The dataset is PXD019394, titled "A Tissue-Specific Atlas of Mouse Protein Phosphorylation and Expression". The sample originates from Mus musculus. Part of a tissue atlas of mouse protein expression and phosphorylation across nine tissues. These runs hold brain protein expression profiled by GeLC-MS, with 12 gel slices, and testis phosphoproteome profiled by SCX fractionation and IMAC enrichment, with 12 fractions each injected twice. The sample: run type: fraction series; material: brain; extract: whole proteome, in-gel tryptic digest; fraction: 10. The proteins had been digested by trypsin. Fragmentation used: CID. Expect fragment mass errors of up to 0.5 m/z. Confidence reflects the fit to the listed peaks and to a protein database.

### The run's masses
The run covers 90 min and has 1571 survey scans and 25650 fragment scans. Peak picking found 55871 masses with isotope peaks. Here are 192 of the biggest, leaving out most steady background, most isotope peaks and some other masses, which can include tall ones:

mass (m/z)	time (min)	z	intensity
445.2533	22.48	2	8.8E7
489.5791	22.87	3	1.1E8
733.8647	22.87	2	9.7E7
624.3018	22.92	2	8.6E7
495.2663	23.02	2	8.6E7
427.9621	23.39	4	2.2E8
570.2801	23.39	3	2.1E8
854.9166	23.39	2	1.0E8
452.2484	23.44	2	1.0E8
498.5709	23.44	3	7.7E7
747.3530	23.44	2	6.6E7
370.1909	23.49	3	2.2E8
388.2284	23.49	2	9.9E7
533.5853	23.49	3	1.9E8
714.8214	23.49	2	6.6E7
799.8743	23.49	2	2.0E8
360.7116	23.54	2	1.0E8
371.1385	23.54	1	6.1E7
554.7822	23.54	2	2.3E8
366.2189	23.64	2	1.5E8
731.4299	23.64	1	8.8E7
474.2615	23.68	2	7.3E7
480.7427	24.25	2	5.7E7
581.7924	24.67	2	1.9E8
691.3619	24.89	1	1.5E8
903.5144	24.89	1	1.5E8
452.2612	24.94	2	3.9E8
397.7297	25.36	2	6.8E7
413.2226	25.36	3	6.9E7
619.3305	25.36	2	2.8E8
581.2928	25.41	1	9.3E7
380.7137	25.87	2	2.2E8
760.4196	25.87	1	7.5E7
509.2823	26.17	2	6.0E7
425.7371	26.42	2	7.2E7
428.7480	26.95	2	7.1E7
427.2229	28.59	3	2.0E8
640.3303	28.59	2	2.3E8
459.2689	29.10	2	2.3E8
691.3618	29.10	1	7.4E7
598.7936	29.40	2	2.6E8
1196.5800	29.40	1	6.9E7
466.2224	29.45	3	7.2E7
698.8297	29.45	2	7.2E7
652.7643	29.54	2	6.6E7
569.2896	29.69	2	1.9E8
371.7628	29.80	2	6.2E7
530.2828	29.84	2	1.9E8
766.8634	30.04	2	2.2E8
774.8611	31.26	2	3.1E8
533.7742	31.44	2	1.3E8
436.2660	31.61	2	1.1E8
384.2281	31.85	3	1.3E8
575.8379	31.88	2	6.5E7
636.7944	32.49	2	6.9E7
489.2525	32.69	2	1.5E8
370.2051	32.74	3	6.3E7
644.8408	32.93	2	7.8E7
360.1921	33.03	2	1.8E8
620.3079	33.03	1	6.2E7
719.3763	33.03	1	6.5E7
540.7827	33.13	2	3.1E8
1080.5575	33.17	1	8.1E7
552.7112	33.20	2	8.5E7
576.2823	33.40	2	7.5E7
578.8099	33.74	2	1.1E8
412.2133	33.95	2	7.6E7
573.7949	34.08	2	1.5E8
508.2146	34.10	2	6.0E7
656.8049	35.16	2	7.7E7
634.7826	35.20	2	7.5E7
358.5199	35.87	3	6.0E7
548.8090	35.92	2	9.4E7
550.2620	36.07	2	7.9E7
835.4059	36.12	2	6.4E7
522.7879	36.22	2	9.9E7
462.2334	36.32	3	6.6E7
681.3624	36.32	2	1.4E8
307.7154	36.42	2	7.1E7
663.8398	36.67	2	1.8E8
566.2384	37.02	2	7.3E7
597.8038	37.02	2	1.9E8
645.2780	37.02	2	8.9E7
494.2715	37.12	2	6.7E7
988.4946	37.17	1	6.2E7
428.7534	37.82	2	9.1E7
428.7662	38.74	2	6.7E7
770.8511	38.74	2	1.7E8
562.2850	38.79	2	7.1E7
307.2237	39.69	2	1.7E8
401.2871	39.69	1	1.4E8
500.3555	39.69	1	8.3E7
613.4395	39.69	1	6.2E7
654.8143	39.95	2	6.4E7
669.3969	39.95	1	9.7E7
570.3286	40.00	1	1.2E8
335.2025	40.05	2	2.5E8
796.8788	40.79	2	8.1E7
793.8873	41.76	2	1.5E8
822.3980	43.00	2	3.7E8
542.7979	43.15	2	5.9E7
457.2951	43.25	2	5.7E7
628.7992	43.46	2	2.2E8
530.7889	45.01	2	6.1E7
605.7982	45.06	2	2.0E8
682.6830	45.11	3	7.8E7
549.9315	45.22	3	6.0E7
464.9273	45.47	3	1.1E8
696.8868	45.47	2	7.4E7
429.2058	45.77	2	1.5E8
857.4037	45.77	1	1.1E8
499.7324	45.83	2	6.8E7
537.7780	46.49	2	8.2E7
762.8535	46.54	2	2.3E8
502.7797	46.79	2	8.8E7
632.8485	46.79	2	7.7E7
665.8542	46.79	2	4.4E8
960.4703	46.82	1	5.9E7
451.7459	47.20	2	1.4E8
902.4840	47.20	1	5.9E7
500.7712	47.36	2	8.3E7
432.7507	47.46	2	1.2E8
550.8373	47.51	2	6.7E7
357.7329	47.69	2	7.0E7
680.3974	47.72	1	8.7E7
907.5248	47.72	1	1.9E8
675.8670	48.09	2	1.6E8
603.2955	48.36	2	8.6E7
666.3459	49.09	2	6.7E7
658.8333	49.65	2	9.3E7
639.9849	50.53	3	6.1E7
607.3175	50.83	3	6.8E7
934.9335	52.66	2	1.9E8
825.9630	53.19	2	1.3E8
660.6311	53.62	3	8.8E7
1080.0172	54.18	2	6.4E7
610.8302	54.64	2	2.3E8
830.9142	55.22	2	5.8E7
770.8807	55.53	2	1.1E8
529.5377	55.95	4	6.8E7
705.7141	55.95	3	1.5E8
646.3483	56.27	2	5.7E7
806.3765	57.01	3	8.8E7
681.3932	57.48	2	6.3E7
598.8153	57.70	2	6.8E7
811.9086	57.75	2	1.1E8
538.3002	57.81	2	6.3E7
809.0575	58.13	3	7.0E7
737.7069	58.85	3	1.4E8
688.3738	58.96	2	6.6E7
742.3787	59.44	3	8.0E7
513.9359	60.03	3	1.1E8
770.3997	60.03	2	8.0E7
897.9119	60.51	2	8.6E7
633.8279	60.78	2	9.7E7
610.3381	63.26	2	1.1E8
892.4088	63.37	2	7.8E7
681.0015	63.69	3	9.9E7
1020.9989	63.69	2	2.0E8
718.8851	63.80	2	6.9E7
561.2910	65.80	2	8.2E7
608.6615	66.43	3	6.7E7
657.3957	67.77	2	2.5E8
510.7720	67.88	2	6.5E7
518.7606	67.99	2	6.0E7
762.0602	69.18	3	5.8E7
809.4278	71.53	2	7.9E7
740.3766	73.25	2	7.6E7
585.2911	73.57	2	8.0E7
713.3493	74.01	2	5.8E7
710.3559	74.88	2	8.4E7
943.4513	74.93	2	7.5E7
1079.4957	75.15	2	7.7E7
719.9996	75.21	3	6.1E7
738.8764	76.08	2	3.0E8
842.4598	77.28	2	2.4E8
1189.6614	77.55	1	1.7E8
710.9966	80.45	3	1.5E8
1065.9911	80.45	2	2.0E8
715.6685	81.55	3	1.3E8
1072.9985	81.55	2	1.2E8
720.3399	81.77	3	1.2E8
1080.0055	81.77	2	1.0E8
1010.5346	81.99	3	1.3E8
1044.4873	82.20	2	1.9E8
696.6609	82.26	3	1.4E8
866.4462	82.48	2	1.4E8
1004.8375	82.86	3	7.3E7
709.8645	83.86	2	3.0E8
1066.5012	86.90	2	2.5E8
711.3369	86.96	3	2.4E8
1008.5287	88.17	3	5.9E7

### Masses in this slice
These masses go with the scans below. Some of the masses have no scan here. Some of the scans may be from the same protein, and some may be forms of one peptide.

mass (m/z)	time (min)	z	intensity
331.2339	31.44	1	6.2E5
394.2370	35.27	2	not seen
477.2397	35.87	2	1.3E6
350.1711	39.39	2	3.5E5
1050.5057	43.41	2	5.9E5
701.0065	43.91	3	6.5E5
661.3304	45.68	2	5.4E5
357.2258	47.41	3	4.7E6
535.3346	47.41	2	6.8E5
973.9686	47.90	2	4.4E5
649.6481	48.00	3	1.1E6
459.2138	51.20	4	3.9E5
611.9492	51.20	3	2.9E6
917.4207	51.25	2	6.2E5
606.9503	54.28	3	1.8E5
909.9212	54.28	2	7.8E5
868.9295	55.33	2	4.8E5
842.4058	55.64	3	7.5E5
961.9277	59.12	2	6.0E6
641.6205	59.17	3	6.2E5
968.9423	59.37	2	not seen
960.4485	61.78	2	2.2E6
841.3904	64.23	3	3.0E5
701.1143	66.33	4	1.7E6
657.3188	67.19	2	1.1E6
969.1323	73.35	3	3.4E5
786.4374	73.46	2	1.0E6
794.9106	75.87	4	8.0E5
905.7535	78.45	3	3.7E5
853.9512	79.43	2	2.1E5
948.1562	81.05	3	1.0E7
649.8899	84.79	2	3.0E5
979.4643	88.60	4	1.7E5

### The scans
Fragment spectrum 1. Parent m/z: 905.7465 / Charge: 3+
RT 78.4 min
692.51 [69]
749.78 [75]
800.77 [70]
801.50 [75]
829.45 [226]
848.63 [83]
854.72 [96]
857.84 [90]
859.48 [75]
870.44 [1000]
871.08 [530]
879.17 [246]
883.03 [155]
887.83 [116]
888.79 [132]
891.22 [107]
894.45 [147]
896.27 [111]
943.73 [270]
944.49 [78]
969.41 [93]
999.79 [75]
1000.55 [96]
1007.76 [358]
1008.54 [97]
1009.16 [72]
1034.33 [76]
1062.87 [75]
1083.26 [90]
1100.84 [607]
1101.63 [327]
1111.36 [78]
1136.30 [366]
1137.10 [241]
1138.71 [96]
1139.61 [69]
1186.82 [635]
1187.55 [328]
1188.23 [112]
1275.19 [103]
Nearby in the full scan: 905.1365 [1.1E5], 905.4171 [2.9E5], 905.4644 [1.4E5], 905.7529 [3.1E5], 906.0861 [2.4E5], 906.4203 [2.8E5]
Suggested sequence: NDITAWQEC(cam)VN(deam)NSMAQLEHQAVR
Confidence: 0.40
Alternative assignments: NDITAWQEC(cam)VNN(deam)SMAQLEHQAVR [0.25]; NDITAWQEC(cam)VNNSMAQ(deam)LEHQAVR [0.10]; NDITAWQEC(cam)VNNSMAQLEHQ(deam)AVR [0.10]
Positional isomers that this scan does not fully resolve.
Protein: Pre-mRNA-splicing factor SPF27 (Bcas2, Q9D287)
Annotation (first sequence): {"692.51": "y12++", "749.78": "y13++", "1007.76": "y17++", "1100.84": "y18++", "1136.30": "y19++", "1186.82": "y20++", "829.45": "b7", "859.48": "b15-H2O++"}

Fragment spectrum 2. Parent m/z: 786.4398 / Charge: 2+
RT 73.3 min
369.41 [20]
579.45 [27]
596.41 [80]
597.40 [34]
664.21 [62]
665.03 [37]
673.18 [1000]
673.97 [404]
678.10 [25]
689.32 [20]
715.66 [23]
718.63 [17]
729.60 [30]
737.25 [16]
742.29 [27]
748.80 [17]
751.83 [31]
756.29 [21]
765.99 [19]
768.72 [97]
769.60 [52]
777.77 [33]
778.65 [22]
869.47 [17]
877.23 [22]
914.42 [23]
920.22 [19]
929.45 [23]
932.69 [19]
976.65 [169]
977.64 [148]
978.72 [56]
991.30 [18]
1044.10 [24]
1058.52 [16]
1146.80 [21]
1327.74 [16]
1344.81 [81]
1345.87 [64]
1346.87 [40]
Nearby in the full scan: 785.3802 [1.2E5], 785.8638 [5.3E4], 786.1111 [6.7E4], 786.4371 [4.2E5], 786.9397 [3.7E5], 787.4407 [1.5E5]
Suggested sequence: unassigned

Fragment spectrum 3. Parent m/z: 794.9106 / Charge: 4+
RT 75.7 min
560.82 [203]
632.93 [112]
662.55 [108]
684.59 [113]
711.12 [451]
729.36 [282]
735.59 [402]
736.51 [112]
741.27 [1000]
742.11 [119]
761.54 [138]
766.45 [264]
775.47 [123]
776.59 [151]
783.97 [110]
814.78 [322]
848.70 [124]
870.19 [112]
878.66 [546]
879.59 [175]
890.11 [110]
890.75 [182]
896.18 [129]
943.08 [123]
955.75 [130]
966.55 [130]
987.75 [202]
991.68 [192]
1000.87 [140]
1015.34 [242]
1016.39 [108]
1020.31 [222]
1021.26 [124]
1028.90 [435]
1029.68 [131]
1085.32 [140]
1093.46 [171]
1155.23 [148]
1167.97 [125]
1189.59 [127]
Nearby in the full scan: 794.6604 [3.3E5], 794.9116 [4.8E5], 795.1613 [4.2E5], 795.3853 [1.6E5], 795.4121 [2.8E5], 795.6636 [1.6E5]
Suggested sequence: LGEHNIN(deam)VLEGN(deam)EQFIDAANIVKHPKFK
Confidence: 0.35
Alternative assignments: LGEHN(deam)INVLEGN(deam)EQFIDAANIVKHPKFK [0.35]
Positional isomers that this scan does not fully resolve.
Protein: trypsin (Gm5409, Q7M754), if the peptide is right
Annotation (first sequence): {"684.59": "y12++", "741.27": "y13++", "814.78": "y14++", "878.66": "y15++", "943.08": "y16++", "1000.87": "y17++", "1028.90": "y18++", "560.82": "b10++", "711.12": "b13++", "775.47": "b14++", "766.45": "y6-H2O or b14-H2O++", "991.68": "b9 or y17-H2O++"}

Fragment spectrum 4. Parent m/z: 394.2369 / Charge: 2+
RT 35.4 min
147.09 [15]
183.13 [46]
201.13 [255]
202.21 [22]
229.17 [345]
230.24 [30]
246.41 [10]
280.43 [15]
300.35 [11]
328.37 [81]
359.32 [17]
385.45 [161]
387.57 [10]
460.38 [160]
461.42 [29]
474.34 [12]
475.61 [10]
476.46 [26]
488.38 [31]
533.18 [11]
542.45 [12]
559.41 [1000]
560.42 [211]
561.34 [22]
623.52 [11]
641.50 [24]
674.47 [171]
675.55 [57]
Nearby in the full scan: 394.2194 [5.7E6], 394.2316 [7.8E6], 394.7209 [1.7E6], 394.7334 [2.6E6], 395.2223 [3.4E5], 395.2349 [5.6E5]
Suggested sequence: N(deam)LVTLAR
Confidence: 0.85
Protein: Usherin (Ush2A, Q2QI47)
Annotation: {"359.32": "y3", "460.38": "y4", "559.41": "y5", "229.17": "b2", "328.37": "b3", "201.13": "a2", "385.45": "prec-H2O++", "461.42": "y4 13C", "560.42": "y5 13C"}

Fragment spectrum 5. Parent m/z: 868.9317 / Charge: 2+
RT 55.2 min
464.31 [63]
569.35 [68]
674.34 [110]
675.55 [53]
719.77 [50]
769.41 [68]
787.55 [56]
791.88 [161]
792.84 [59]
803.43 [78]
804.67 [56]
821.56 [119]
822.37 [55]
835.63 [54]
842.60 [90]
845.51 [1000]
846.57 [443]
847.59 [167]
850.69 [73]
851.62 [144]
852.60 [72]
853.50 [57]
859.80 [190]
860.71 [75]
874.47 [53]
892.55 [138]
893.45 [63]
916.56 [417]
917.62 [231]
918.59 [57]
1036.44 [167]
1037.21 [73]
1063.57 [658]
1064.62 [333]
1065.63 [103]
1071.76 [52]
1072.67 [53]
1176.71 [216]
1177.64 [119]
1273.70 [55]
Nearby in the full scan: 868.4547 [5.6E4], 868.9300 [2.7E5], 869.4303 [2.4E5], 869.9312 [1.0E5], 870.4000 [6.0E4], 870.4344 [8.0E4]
Suggested sequence: LGESC(pam)IFAPANVTSEK
Confidence: 0.40
Protein: 3-hydroxyacyl-CoA dehydrogenase type-2 (Hsd17b10, O08756), if the peptide is right
Annotation: {"464.31": "y4", "845.51": "y8", "916.56": "y9", "1063.57": "y10", "1176.71": "y11", "674.34": "b6", "821.56": "b7", "892.55": "b8", "1273.70": "b12", "803.43": "b7-H2O", "874.47": "b8-H2O", "859.80": "prec-H2O++", "822.37": "b7 13C", "846.57": "y8 13C", "893.45": "b8 13C", "917.62": "y9 13C", "1064.62": "y10 13C", "1177.64": "y11 13C"}

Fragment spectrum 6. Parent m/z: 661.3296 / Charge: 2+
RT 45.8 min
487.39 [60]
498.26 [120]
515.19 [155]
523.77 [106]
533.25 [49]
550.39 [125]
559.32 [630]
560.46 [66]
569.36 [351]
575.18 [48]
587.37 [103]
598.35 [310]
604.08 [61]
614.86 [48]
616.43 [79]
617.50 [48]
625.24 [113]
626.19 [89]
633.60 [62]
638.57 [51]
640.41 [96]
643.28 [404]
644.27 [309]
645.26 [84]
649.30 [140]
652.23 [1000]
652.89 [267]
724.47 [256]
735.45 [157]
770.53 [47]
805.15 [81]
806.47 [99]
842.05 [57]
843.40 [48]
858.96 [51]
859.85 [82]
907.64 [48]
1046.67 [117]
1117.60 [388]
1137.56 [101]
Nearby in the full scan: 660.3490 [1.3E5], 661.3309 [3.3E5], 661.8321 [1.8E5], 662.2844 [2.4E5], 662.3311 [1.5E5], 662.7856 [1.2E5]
Suggested sequence: AITETAHPPQAW
Confidence: 0.99
Protein: Epimerase family protein SDR39U1 (Sdr39u1, Q5M8N4)
Annotation: {"598.35": "y5", "735.45": "y6", "806.47": "y7", "907.64": "y8", "1137.56": "y10", "587.37": "b6", "724.47": "b7", "1046.67": "b10", "1117.60": "b11", "498.26": "b5-H2O", "559.32": "b11++ or a6", "569.36": "y10++ or b6-H2O", "652.23": "prec-H2O++"}

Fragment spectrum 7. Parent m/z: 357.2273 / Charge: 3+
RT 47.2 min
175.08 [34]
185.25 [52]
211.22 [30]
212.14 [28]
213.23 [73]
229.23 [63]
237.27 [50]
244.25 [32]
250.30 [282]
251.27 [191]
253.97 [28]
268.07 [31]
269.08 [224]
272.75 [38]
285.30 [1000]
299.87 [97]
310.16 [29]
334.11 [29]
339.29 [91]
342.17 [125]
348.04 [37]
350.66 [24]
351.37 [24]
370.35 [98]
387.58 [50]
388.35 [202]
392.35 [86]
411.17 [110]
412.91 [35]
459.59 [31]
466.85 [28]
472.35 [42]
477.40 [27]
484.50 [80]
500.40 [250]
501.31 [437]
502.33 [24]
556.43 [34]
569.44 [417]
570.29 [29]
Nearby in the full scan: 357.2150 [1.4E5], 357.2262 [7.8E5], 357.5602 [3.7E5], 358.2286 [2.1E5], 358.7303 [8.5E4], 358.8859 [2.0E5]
Suggested sequence: HIHIPLLAR
Confidence: 0.99
Protein: Retinol dehydrogenase 14 (Rdh14, Q9ERI6)
Annotation: {"175.08": "y1", "472.35": "y4", "569.44": "y5", "285.30": "y5++", "466.85": "y8++", "388.35": "b3", "501.31": "b4", "299.87": "b5++", "412.91": "b7++", "342.17": "y6++ or y3-NH3", "502.33": "b4 13C", "570.29": "y5 13C"}

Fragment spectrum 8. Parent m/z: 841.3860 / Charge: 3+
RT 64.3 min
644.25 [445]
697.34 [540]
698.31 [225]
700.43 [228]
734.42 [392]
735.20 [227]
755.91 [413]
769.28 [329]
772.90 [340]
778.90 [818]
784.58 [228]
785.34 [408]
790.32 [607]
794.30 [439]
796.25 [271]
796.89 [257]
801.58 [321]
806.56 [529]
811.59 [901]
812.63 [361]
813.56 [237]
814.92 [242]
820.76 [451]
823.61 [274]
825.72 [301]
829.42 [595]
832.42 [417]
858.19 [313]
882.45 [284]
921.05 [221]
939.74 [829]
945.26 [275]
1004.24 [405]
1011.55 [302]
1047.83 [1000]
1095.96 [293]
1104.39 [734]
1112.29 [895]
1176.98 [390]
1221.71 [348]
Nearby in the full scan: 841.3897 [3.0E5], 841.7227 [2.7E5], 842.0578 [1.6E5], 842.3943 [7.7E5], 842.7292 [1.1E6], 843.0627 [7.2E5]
Suggested sequence: GSGLPPEGADGSGVSELEANPFYDR isolated at M+1
Confidence: 0.90
Protein: ATP synthase mitochondrial F1 complex assembly factor 1 (Atpaf1, Q811I0)
Annotation: {"697.34": "y5", "882.45": "y7", "1011.55": "y8", "1104.39": "y21++", "755.91": "b17++", "811.59": "y6 or b18-H2O++", "820.76": "y15++ or b18++", "698.31": "y5 13C"}

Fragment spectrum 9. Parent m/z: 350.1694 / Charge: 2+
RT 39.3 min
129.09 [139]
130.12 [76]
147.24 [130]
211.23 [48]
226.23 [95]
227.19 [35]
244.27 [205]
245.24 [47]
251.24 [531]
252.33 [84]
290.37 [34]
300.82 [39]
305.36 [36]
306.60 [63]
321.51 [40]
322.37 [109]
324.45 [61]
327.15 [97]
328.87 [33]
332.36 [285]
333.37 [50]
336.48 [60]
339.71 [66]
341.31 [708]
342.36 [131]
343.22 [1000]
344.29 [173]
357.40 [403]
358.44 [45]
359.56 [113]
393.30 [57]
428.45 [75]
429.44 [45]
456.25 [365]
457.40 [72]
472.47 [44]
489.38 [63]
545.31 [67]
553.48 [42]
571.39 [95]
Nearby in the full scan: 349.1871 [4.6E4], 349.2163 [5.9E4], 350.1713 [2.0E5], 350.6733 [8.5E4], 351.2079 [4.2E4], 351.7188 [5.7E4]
Suggested sequence: EGGPDPK
Confidence: 0.75
Protein: Fas-binding factor 1 (Fbf1, A2A870), if the peptide is right
Annotation: {"147.24": "y1", "129.09": "y1-H2O", "226.23": "b3-H2O or y2-H2O", "244.27": "y2 or b3", "456.25": "y4 or b5"}

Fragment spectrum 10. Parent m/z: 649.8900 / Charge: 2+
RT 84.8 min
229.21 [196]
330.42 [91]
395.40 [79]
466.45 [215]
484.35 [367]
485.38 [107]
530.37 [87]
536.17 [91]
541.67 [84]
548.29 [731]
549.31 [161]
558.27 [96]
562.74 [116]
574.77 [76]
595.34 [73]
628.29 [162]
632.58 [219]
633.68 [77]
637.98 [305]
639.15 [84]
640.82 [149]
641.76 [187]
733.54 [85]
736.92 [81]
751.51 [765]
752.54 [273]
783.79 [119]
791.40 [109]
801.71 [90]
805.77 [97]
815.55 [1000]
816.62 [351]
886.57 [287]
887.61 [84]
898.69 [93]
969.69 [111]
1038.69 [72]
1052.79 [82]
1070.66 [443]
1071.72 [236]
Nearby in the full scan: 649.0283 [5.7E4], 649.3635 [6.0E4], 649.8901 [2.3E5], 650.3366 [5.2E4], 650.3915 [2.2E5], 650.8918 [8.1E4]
Suggested sequence: VVTIAPGLFATPL
Confidence: 0.99
Protein: 3-hydroxyacyl-CoA dehydrogenase type-2 (Hsd17b10, O08756)
Annotation: {"229.21": "y2", "548.29": "y5", "815.55": "y8", "886.57": "y9", "484.35": "b5", "751.51": "b8", "898.69": "b9", "969.69": "b10", "1070.66": "b11", "530.37": "y5-H2O", "395.40": "b4-H2O", "466.45": "b5-H2O", "733.54": "b8-H2O", "640.82": "prec-H2O++", "485.38": "b5 13C", "549.31": "y5 13C", "752.54": "b8 13C", "816.62": "y8 13C", "887.61": "y9 13C", "1071.72": "b11 13C"}

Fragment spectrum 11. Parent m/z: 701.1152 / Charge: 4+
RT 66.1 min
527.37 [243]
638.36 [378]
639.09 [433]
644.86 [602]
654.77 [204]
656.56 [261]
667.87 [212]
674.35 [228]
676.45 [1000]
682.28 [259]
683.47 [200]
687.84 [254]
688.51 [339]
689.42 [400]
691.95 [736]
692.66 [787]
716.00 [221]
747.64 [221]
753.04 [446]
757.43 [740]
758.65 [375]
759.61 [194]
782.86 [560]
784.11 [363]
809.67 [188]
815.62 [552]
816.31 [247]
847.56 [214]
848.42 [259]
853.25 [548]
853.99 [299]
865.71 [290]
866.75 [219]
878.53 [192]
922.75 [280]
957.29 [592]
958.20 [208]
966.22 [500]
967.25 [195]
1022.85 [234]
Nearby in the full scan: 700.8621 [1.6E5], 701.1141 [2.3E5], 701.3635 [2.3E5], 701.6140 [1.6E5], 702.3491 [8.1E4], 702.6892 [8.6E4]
Suggested sequence: unknown

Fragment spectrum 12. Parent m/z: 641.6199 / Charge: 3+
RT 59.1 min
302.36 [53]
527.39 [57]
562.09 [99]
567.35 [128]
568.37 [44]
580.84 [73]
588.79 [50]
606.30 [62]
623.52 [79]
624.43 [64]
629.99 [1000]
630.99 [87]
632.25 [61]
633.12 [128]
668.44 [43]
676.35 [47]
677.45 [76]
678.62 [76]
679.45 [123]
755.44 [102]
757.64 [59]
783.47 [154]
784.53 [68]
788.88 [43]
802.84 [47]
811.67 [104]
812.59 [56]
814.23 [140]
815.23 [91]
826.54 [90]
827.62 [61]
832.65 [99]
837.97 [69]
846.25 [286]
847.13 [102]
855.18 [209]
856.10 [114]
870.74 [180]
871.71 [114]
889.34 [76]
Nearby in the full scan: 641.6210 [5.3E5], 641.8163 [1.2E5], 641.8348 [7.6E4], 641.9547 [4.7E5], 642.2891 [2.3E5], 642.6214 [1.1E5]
Suggested sequence: TLSPGDSFSTFDTPYC(cam)K
Confidence: 0.90
Protein: Omega-amidase NIT2 (Nit2, Q9JHW2)
Annotation: {"567.35": "y4", "783.47": "y6", "633.12": "y10++", "811.67": "y14++", "855.18": "y15++", "302.36": "b3", "568.37": "y4 13C", "784.53": "y6 13C"}

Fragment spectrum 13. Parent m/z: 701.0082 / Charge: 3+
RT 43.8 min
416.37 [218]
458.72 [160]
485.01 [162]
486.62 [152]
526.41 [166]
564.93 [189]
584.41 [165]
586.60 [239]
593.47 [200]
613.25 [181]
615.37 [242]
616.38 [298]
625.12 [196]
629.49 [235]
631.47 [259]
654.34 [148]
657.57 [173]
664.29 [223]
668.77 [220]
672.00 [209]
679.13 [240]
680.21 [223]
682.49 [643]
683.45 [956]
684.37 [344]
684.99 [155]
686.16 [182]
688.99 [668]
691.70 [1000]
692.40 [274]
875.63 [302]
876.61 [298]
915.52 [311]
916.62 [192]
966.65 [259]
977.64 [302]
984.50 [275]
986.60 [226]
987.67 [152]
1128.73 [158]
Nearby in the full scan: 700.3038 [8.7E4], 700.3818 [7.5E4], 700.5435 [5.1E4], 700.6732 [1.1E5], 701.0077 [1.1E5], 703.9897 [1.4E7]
Suggested sequence: QELC(cam)QAGGAGPDGTDGQLVVK isolated at M+1
Confidence: 0.80
Protein: Retinol dehydrogenase 14 (Rdh14, Q9ERI6), if the peptide is right
Annotation: {"586.60": "y5", "1128.73": "y11", "564.93": "y11++", "593.47": "y12++", "657.57": "y14++", "686.16": "y15++", "986.60": "y20++", "915.52": "b9", "486.62": "b10++", "672.00": "b14++", "977.64": "b20++", "526.41": "b11-H2O++"}

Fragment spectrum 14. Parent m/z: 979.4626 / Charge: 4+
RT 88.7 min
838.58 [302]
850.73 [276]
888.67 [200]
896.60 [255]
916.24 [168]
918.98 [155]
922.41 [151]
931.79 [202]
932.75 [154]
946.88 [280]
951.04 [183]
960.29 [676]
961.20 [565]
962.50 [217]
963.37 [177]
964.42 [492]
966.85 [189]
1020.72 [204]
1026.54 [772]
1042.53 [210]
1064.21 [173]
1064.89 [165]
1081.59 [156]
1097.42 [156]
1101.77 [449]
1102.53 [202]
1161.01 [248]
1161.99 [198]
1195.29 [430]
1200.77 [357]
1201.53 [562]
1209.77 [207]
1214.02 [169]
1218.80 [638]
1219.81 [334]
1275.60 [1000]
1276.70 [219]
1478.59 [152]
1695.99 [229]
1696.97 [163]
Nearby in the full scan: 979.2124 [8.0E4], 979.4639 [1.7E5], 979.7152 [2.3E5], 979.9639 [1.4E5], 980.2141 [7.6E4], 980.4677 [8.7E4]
Suggested sequence: GAWPSILLSVQNVIDC(cam)GNAGSC(cam)EGGN(deam)DLPVWEYAHK
Confidence: 0.55
Alternative assignments: GAWPSILLSVQNVIDC(cam)GN(deam)AGSC(cam)EGGNDLPVWEYAHK [0.10]
Positional isomers that this scan does not fully resolve.
Protein: Cathepsin Z (Ctsz, Q9WUU7), if the peptide is right
Annotation (first sequence): {"888.67": "y15++", "1081.59": "y20++", "1218.80": "y22++", "1275.60": "y23++", "850.73": "y23+++", "964.42": "y26+++", "1026.54": "y28+++", "1064.21": "y29+++", "838.58": "b8"}

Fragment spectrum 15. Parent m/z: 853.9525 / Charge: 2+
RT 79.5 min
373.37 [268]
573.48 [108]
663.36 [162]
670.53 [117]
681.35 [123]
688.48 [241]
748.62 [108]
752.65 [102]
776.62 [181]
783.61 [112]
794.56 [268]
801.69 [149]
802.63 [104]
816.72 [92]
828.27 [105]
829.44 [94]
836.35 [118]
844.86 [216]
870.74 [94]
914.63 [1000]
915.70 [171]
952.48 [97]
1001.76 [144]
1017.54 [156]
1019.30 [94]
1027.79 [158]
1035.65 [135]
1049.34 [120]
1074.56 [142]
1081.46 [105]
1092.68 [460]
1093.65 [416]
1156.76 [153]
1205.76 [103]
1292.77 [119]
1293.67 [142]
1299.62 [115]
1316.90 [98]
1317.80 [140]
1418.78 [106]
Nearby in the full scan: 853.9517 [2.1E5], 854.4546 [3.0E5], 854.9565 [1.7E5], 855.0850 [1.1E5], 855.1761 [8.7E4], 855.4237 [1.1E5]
Suggested sequence: LDSVSIGSFLDTVTPR
Confidence: 0.99
Protein: Leucine rich adaptor protein 1 (Lurap1, Q9D6I9)
Annotation: {"373.37": "y3", "573.48": "y5", "688.48": "y6", "801.69": "y7", "1035.65": "y9", "1092.68": "y10", "1205.76": "y11", "1292.77": "y12", "670.53": "y6-H2O", "783.61": "y7-H2O", "844.86": "prec-H2O++"}

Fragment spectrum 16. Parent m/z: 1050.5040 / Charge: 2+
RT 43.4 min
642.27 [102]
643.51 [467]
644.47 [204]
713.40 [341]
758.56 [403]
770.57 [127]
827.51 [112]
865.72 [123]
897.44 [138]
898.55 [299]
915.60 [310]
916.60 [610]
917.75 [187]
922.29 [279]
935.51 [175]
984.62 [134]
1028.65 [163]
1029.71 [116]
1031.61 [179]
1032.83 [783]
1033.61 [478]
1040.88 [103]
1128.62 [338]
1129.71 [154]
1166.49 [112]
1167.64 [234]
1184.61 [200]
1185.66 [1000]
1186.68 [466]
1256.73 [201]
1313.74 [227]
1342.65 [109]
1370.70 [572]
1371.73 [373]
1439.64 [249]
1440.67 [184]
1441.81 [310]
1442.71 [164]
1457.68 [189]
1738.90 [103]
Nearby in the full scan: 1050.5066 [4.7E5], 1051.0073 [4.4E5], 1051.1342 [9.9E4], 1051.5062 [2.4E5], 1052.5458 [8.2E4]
Suggested sequence: QELC(cam)QAGGAGPDGTDGQLVVK
Confidence: 0.99
Protein: Retinol dehydrogenase 14 (Rdh14, Q9ERI6)
Annotation: {"643.51": "y6", "758.56": "y7", "916.60": "y9", "1031.61": "y10", "1128.62": "y11", "1185.66": "y12", "1256.73": "y13", "1313.74": "y14", "1370.70": "y15", "1441.81": "y16", "865.72": "y18++", "922.29": "y19++", "915.60": "b9", "1184.61": "b12", "1342.65": "b14", "1457.68": "b15", "642.27": "b5-NH3", "713.40": "b6-NH3", "827.51": "b8-NH3", "897.44": "b9-H2O", "1166.49": "b12-H2O", "1439.64": "b15-H2O", "1738.90": "b18-NH3", "898.55": "y9-H2O or b9-NH3", "1167.64": "y12-H2O or b12-NH3", "644.47": "y6 13C", "917.75": "y9 13C", "1129.71": "y11 13C", "1186.68": "y12 13C", "1371.73": "y15 13C", "1442.71": "y16 13C"}

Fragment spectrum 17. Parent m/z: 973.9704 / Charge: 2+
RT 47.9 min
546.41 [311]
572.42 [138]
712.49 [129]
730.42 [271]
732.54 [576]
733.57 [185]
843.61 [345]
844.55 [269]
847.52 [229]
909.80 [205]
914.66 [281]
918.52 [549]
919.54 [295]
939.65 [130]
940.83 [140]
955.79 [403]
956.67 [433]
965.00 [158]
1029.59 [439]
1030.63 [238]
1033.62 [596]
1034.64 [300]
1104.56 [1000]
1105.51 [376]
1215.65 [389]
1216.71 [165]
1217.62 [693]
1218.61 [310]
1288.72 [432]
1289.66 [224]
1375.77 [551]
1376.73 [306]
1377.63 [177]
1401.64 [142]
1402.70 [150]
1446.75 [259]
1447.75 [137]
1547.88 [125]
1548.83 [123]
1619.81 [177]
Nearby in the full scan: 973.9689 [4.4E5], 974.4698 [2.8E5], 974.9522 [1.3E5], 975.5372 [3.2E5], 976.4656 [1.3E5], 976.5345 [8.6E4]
Suggested sequence: KAEATASALADADADLEER
Confidence: 0.99
Protein: Charged multivesicular body protein 2a (Chmp2a, Q9DB34)
Annotation: {"546.41": "y4", "732.54": "y6", "847.52": "y7", "918.52": "y8", "1033.62": "y9", "1104.56": "y10", "1217.62": "y11", "1288.72": "y12", "1375.77": "y13", "1446.75": "y14", "1547.88": "y15", "572.42": "b6", "730.42": "b8", "843.61": "b9", "914.66": "b10", "1029.59": "b11", "1215.65": "b13", "1401.64": "b15", "712.49": "b8-H2O", "965.00": "prec-H2O++", "733.57": "y6 13C", "919.54": "y8 13C", "1030.63": "b11 13C", "1034.64": "y9 13C", "1105.51": "y10 13C", "1216.71": "b13 13C", "1218.61": "y11 13C", "1289.66": "y12 13C", "1376.73": "y13 13C", "1402.70": "b15 13C", "1447.75": "y14 13C", "1548.83": "y15 13C"}

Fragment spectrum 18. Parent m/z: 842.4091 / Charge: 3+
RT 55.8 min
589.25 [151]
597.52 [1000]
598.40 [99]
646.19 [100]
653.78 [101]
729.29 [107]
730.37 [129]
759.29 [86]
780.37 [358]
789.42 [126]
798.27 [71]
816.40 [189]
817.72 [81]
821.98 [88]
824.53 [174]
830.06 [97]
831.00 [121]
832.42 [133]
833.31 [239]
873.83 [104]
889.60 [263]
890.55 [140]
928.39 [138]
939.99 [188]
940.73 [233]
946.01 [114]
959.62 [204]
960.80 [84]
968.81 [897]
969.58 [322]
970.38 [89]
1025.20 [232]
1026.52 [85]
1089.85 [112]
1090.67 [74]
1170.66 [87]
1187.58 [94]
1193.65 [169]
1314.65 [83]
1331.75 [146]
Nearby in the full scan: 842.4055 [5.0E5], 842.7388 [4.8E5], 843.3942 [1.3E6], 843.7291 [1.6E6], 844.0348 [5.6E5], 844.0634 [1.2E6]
Suggested sequence: GEC(cam)ELGTSGDVLLPGAPSTGHGLGDK isolated at M+1
Confidence: 0.90
Protein: Leucine rich adaptor protein 1 (Lurap1, Q9D6I9)
Annotation: {"1193.65": "y13", "597.52": "y13++", "653.78": "y14++", "817.72": "y17++", "889.60": "y19++", "939.99": "y20++", "968.81": "y21++", "1025.20": "y22++", "1089.85": "y23++", "780.37": "y24+++", "589.25": "b5", "1331.75": "b13", "729.29": "b7-H2O", "816.40": "b8-H2O", "646.19": "b6 or y21+++"}

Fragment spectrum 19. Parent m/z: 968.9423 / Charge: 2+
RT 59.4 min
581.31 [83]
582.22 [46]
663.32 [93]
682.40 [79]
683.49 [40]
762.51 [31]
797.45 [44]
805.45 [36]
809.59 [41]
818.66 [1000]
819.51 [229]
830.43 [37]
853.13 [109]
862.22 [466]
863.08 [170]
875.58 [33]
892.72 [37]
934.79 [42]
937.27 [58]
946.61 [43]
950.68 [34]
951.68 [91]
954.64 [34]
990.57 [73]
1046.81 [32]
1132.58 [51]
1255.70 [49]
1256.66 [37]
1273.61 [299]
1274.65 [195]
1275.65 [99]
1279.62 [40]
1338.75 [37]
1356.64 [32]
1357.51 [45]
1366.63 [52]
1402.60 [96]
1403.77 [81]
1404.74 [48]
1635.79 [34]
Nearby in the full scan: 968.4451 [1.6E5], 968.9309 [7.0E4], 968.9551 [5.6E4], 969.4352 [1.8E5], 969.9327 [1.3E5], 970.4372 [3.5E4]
Suggested sequence: M(ox)ESGIEPSVDLETLDER isolated at M+1
Confidence: 0.40
Protein: Glucose-induced degradation protein 8 homolog (Gid8, Q9D7M1), if the peptide is right
Annotation: {"762.51": "y6", "875.58": "y7", "990.57": "y8", "1273.61": "y11", "1402.60": "y12", "663.32": "b6", "946.61": "b9", "1255.70": "y11-H2O", "1274.65": "y11 13C", "1403.77": "y12 13C"}

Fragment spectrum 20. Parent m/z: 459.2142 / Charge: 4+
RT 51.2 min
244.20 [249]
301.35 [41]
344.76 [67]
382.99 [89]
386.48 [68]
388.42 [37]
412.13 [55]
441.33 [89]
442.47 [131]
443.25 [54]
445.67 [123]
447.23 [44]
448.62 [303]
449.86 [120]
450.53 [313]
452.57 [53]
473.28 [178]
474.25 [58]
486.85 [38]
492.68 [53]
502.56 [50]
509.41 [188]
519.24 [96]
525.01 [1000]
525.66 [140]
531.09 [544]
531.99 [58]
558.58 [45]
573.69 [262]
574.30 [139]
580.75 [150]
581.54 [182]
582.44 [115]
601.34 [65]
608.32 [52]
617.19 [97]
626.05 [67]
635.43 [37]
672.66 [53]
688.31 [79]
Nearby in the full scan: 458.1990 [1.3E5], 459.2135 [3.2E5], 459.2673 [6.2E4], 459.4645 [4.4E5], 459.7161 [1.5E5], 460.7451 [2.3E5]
Suggested sequence: HFHYWFVESQNDPK
Confidence: 0.98
Protein: Lysosomal protective protein (Ctsa, P16675)
Annotation: {"244.20": "y2", "473.28": "y4", "601.34": "y5", "688.31": "y6", "509.41": "b7++", "573.69": "b8++", "382.99": "b8+++", "531.09": "b12+++", "474.25": "y4 13C"}

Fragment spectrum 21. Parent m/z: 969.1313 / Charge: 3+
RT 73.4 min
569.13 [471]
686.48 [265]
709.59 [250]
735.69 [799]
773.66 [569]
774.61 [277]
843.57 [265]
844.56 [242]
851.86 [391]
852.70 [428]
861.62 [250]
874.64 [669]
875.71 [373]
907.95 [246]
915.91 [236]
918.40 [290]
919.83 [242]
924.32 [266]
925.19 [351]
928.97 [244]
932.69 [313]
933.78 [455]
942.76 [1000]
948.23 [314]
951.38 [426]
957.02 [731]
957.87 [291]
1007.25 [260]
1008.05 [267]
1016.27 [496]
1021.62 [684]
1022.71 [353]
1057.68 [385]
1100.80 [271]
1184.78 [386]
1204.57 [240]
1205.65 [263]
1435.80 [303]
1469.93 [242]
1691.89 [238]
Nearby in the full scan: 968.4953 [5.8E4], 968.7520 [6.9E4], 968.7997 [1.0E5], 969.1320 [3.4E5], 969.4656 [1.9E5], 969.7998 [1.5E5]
Suggested sequence: SGGGSGGPLSHFYSGSPTSYFTSGLQAGLK isolated at M+1
Confidence: 0.85
Protein: Ribonucleoprotein PTB-binding 1 (Raver1, Q9CW46)
Annotation: {"686.48": "y7", "773.66": "y8", "874.64": "y9", "1021.62": "y10", "1184.78": "y11", "1469.93": "y14", "735.69": "y14++", "932.69": "y18++", "1204.57": "b13", "1435.80": "b16", "942.76": "b20++", "1016.27": "b21++", "709.59": "b16-H2O++", "1007.25": "b21-H2O++", "1057.68": "b22-H2O++", "774.61": "y8 13C", "875.71": "y9 13C", "1022.71": "y10 13C"}

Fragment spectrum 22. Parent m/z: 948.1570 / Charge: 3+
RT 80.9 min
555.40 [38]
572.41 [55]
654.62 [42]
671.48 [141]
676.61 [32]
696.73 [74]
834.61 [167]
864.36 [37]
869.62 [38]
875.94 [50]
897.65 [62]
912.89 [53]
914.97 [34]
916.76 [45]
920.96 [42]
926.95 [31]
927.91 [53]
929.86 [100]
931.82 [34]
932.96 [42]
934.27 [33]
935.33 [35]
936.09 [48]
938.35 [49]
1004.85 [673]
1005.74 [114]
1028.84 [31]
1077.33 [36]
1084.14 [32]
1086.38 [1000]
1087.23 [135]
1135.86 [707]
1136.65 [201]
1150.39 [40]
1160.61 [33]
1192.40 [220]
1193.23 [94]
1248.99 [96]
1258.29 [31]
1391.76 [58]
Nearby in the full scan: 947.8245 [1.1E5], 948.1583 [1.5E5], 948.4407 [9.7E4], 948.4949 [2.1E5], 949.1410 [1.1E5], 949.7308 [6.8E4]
Suggested sequence: GC(cam)QLLVYPGAFNLTTGPAHWELLQR isolated at M+1
Confidence: 0.50
Alternative assignments: GC(cam)QLLVYPGAFNLTTGPAHWELLQ(deam)R [0.20]; GC(cam)QLLVYPGAFN(deam)LTTGPAHWELLQR [0.15]
Protein: Omega-amidase NIT2 (Nit2, Q9JHW2)
Annotation (first sequence): {"927.91": "y16++", "1004.85": "y18++", "1086.38": "y19++", "1135.86": "y20++", "1192.40": "y21++", "1248.99": "y22++", "572.41": "b5", "671.48": "b6", "834.61": "b7", "1391.76": "y12-NH3", "555.40": "b5-NH3"}

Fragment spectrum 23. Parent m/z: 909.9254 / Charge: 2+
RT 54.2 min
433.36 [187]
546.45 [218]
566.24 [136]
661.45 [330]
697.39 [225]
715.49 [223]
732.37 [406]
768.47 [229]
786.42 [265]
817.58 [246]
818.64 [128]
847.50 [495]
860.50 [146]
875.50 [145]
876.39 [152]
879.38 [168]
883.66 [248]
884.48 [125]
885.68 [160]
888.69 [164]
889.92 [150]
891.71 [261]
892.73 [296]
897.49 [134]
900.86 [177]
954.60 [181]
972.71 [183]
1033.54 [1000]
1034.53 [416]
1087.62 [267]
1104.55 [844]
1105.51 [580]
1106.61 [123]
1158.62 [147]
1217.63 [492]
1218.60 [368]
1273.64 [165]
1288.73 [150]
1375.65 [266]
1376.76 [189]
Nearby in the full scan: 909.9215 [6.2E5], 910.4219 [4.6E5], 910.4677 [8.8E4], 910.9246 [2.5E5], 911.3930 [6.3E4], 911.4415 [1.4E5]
Relative to scan 17, this peptide measures about 128.09 Da lighter. The peaks in common include that scan's y4, y6, y7, y9, y10, y11, y12 and y13. Shifted by that mass: scan 17's b9 to 715.49 (b8 here), b10 to 786.42 (b9 here), b13 to 1087.62 (b12 here), b15 to 1273.64 (b14 here).
Suggested sequence: AEATASALADADADLEER
Confidence: 0.99
Protein: Charged multivesicular body protein 2a (Chmp2a, Q9DB34)
Annotation: {"433.36": "y3", "546.45": "y4", "661.45": "y5", "732.37": "y6", "847.50": "y7", "1033.54": "y9", "1104.55": "y10", "1217.63": "y11", "1288.73": "y12", "1375.65": "y13", "715.49": "b8", "786.42": "b9", "972.71": "b11", "1087.62": "b12", "1158.62": "b13", "1273.64": "b14", "697.39": "b8-H2O", "768.47": "b9-H2O", "954.60": "b11-H2O", "900.86": "prec-H2O++", "1034.53": "y9 13C", "1105.51": "y10 13C", "1218.60": "y11 13C", "1376.76": "y13 13C"}

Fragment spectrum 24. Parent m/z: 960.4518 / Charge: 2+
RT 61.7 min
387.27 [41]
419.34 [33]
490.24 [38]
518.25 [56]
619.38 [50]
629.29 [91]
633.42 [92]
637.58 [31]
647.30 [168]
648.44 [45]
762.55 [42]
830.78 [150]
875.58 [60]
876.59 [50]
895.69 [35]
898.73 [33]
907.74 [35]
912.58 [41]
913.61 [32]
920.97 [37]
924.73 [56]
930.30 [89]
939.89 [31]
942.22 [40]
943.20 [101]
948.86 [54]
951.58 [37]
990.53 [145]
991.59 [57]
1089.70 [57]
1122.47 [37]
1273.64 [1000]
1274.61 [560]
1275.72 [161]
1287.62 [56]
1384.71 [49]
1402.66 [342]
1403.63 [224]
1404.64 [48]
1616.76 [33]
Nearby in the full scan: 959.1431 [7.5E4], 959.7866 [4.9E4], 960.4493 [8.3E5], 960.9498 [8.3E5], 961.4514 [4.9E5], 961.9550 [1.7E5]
Suggested sequence: MESGIEPSVDLETLDER
Confidence: 0.99
Protein: Glucose-induced degradation protein 8 homolog (Gid8, Q9D7M1)
Annotation: {"419.34": "y3", "633.42": "y5", "762.55": "y6", "875.58": "y7", "990.53": "y8", "1089.70": "y9", "1273.64": "y11", "637.58": "y11++", "1402.66": "y12", "830.78": "y15++", "518.25": "b5", "647.30": "b6", "930.30": "b9", "1287.62": "b12", "1616.76": "b15", "1384.71": "y12-H2O", "387.27": "b4-H2O", "629.29": "b6-H2O", "912.58": "b9-H2O", "490.24": "a5", "619.38": "a6", "951.58": "prec-H2O++", "648.44": "b6 13C", "991.59": "y8 13C", "1274.61": "y11 13C", "1403.63": "y12 13C"}

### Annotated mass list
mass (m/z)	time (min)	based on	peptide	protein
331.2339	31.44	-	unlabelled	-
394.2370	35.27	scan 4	N(deam)LVTLAR	Ush2A
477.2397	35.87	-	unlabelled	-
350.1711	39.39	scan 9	EGGPDPK (uncertain)	Fbf1, if the peptide is right
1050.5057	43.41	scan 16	QELC(cam)QAGGAGPDGTDGQLVVK	Rdh14
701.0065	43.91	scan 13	QELC(cam)QAGGAGPDGTDGQLVVK isolated at M+1 (uncertain)	Rdh14, if the peptide is right
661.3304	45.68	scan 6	AITETAHPPQAW	Sdr39u1
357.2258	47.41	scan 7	HIHIPLLAR	Rdh14
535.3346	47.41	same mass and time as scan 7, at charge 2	HIHIPLLAR	Rdh14
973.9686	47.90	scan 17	KAEATASALADADADLEER	Chmp2a
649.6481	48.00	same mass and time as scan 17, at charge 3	KAEATASALADADADLEER	Chmp2a
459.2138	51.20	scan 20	HFHYWFVESQNDPK	Ctsa
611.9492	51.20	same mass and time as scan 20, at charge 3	HFHYWFVESQNDPK	Ctsa
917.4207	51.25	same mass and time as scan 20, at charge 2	HFHYWFVESQNDPK	Ctsa
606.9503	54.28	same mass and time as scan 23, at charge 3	AEATASALADADADLEER	Chmp2a
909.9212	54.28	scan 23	AEATASALADADADLEER	Chmp2a
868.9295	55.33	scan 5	LGESC(pam)IFAPANVTSEK (only a guess)	Hsd17b10, if the peptide is right
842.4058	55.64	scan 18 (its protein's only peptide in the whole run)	GEC(cam)ELGTSGDVLLPGAPSTGHGLGDK isolated at M+1	Lurap1 (rests on one peptide)
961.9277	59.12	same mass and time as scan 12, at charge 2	TLSPGDSFSTFDTPYC(cam)K	Nit2
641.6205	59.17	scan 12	TLSPGDSFSTFDTPYC(cam)K	Nit2
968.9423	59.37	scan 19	M(ox)ESGIEPSVDLETLDER isolated at M+1 (only a guess)	Gid8, if the peptide is right
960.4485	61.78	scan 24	MESGIEPSVDLETLDER	Gid8
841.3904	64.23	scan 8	GSGLPPEGADGSGVSELEANPFYDR isolated at M+1	Atpaf1
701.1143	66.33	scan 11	unlabelled	-
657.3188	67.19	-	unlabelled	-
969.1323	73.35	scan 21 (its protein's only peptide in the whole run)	SGGGSGGPLSHFYSGSPTSYFTSGLQAGLK isolated at M+1	Raver1 (rests on one peptide)
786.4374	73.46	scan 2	unlabelled	-
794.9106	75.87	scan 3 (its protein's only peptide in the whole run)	LGEHNIN(deam)VLEGN(deam)EQFIDAANIVKHPKFK (only a guess)	trypsin (Q7M754), if the peptide is right (rests on one peptide)
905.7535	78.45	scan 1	NDITAWQEC(cam)VN(deam)NSMAQLEHQAVR (site uncertain)	Bcas2
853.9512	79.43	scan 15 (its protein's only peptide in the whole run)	LDSVSIGSFLDTVTPR	Lurap1 (rests on one peptide)
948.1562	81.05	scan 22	GC(cam)QLLVYPGAFNLTTGPAHWELLQR isolated at M+1 (modification uncertain)	Nit2
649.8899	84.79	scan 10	VVTIAPGLFATPL	Hsd17b10
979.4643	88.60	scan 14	GAWPSILLSVQNVIDC(cam)GNAGSC(cam)EGGN(deam)DLPVWEYAHK (uncertain)	Ctsz, if the peptide is right

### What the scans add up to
- Scans 7 and 16: 2 peptides of Retinol dehydrogenase 14 (Rdh14, Q9ERI6). These scans cover residues 90-110 and 255-263 of its 334 residues. Scan 13 may belong here too.
- Scans 12 and 22: 2 peptides of Omega-amidase NIT2 (Nit2, Q9JHW2). These scans cover residues 131-147 and 169-193 of its 276 residues.
- Scans 15 and 18: 2 peptides of Leucine rich adaptor protein 1 (Lurap1, Q9D6I9). These scans cover residues 33-58 and 139-154 of its 239 residues.
- Scans 17 and 23: 2 peptides of Charged multivesicular body protein 2a (Chmp2a, Q9DB34). These scans cover residues 197-215 of its 222 residues.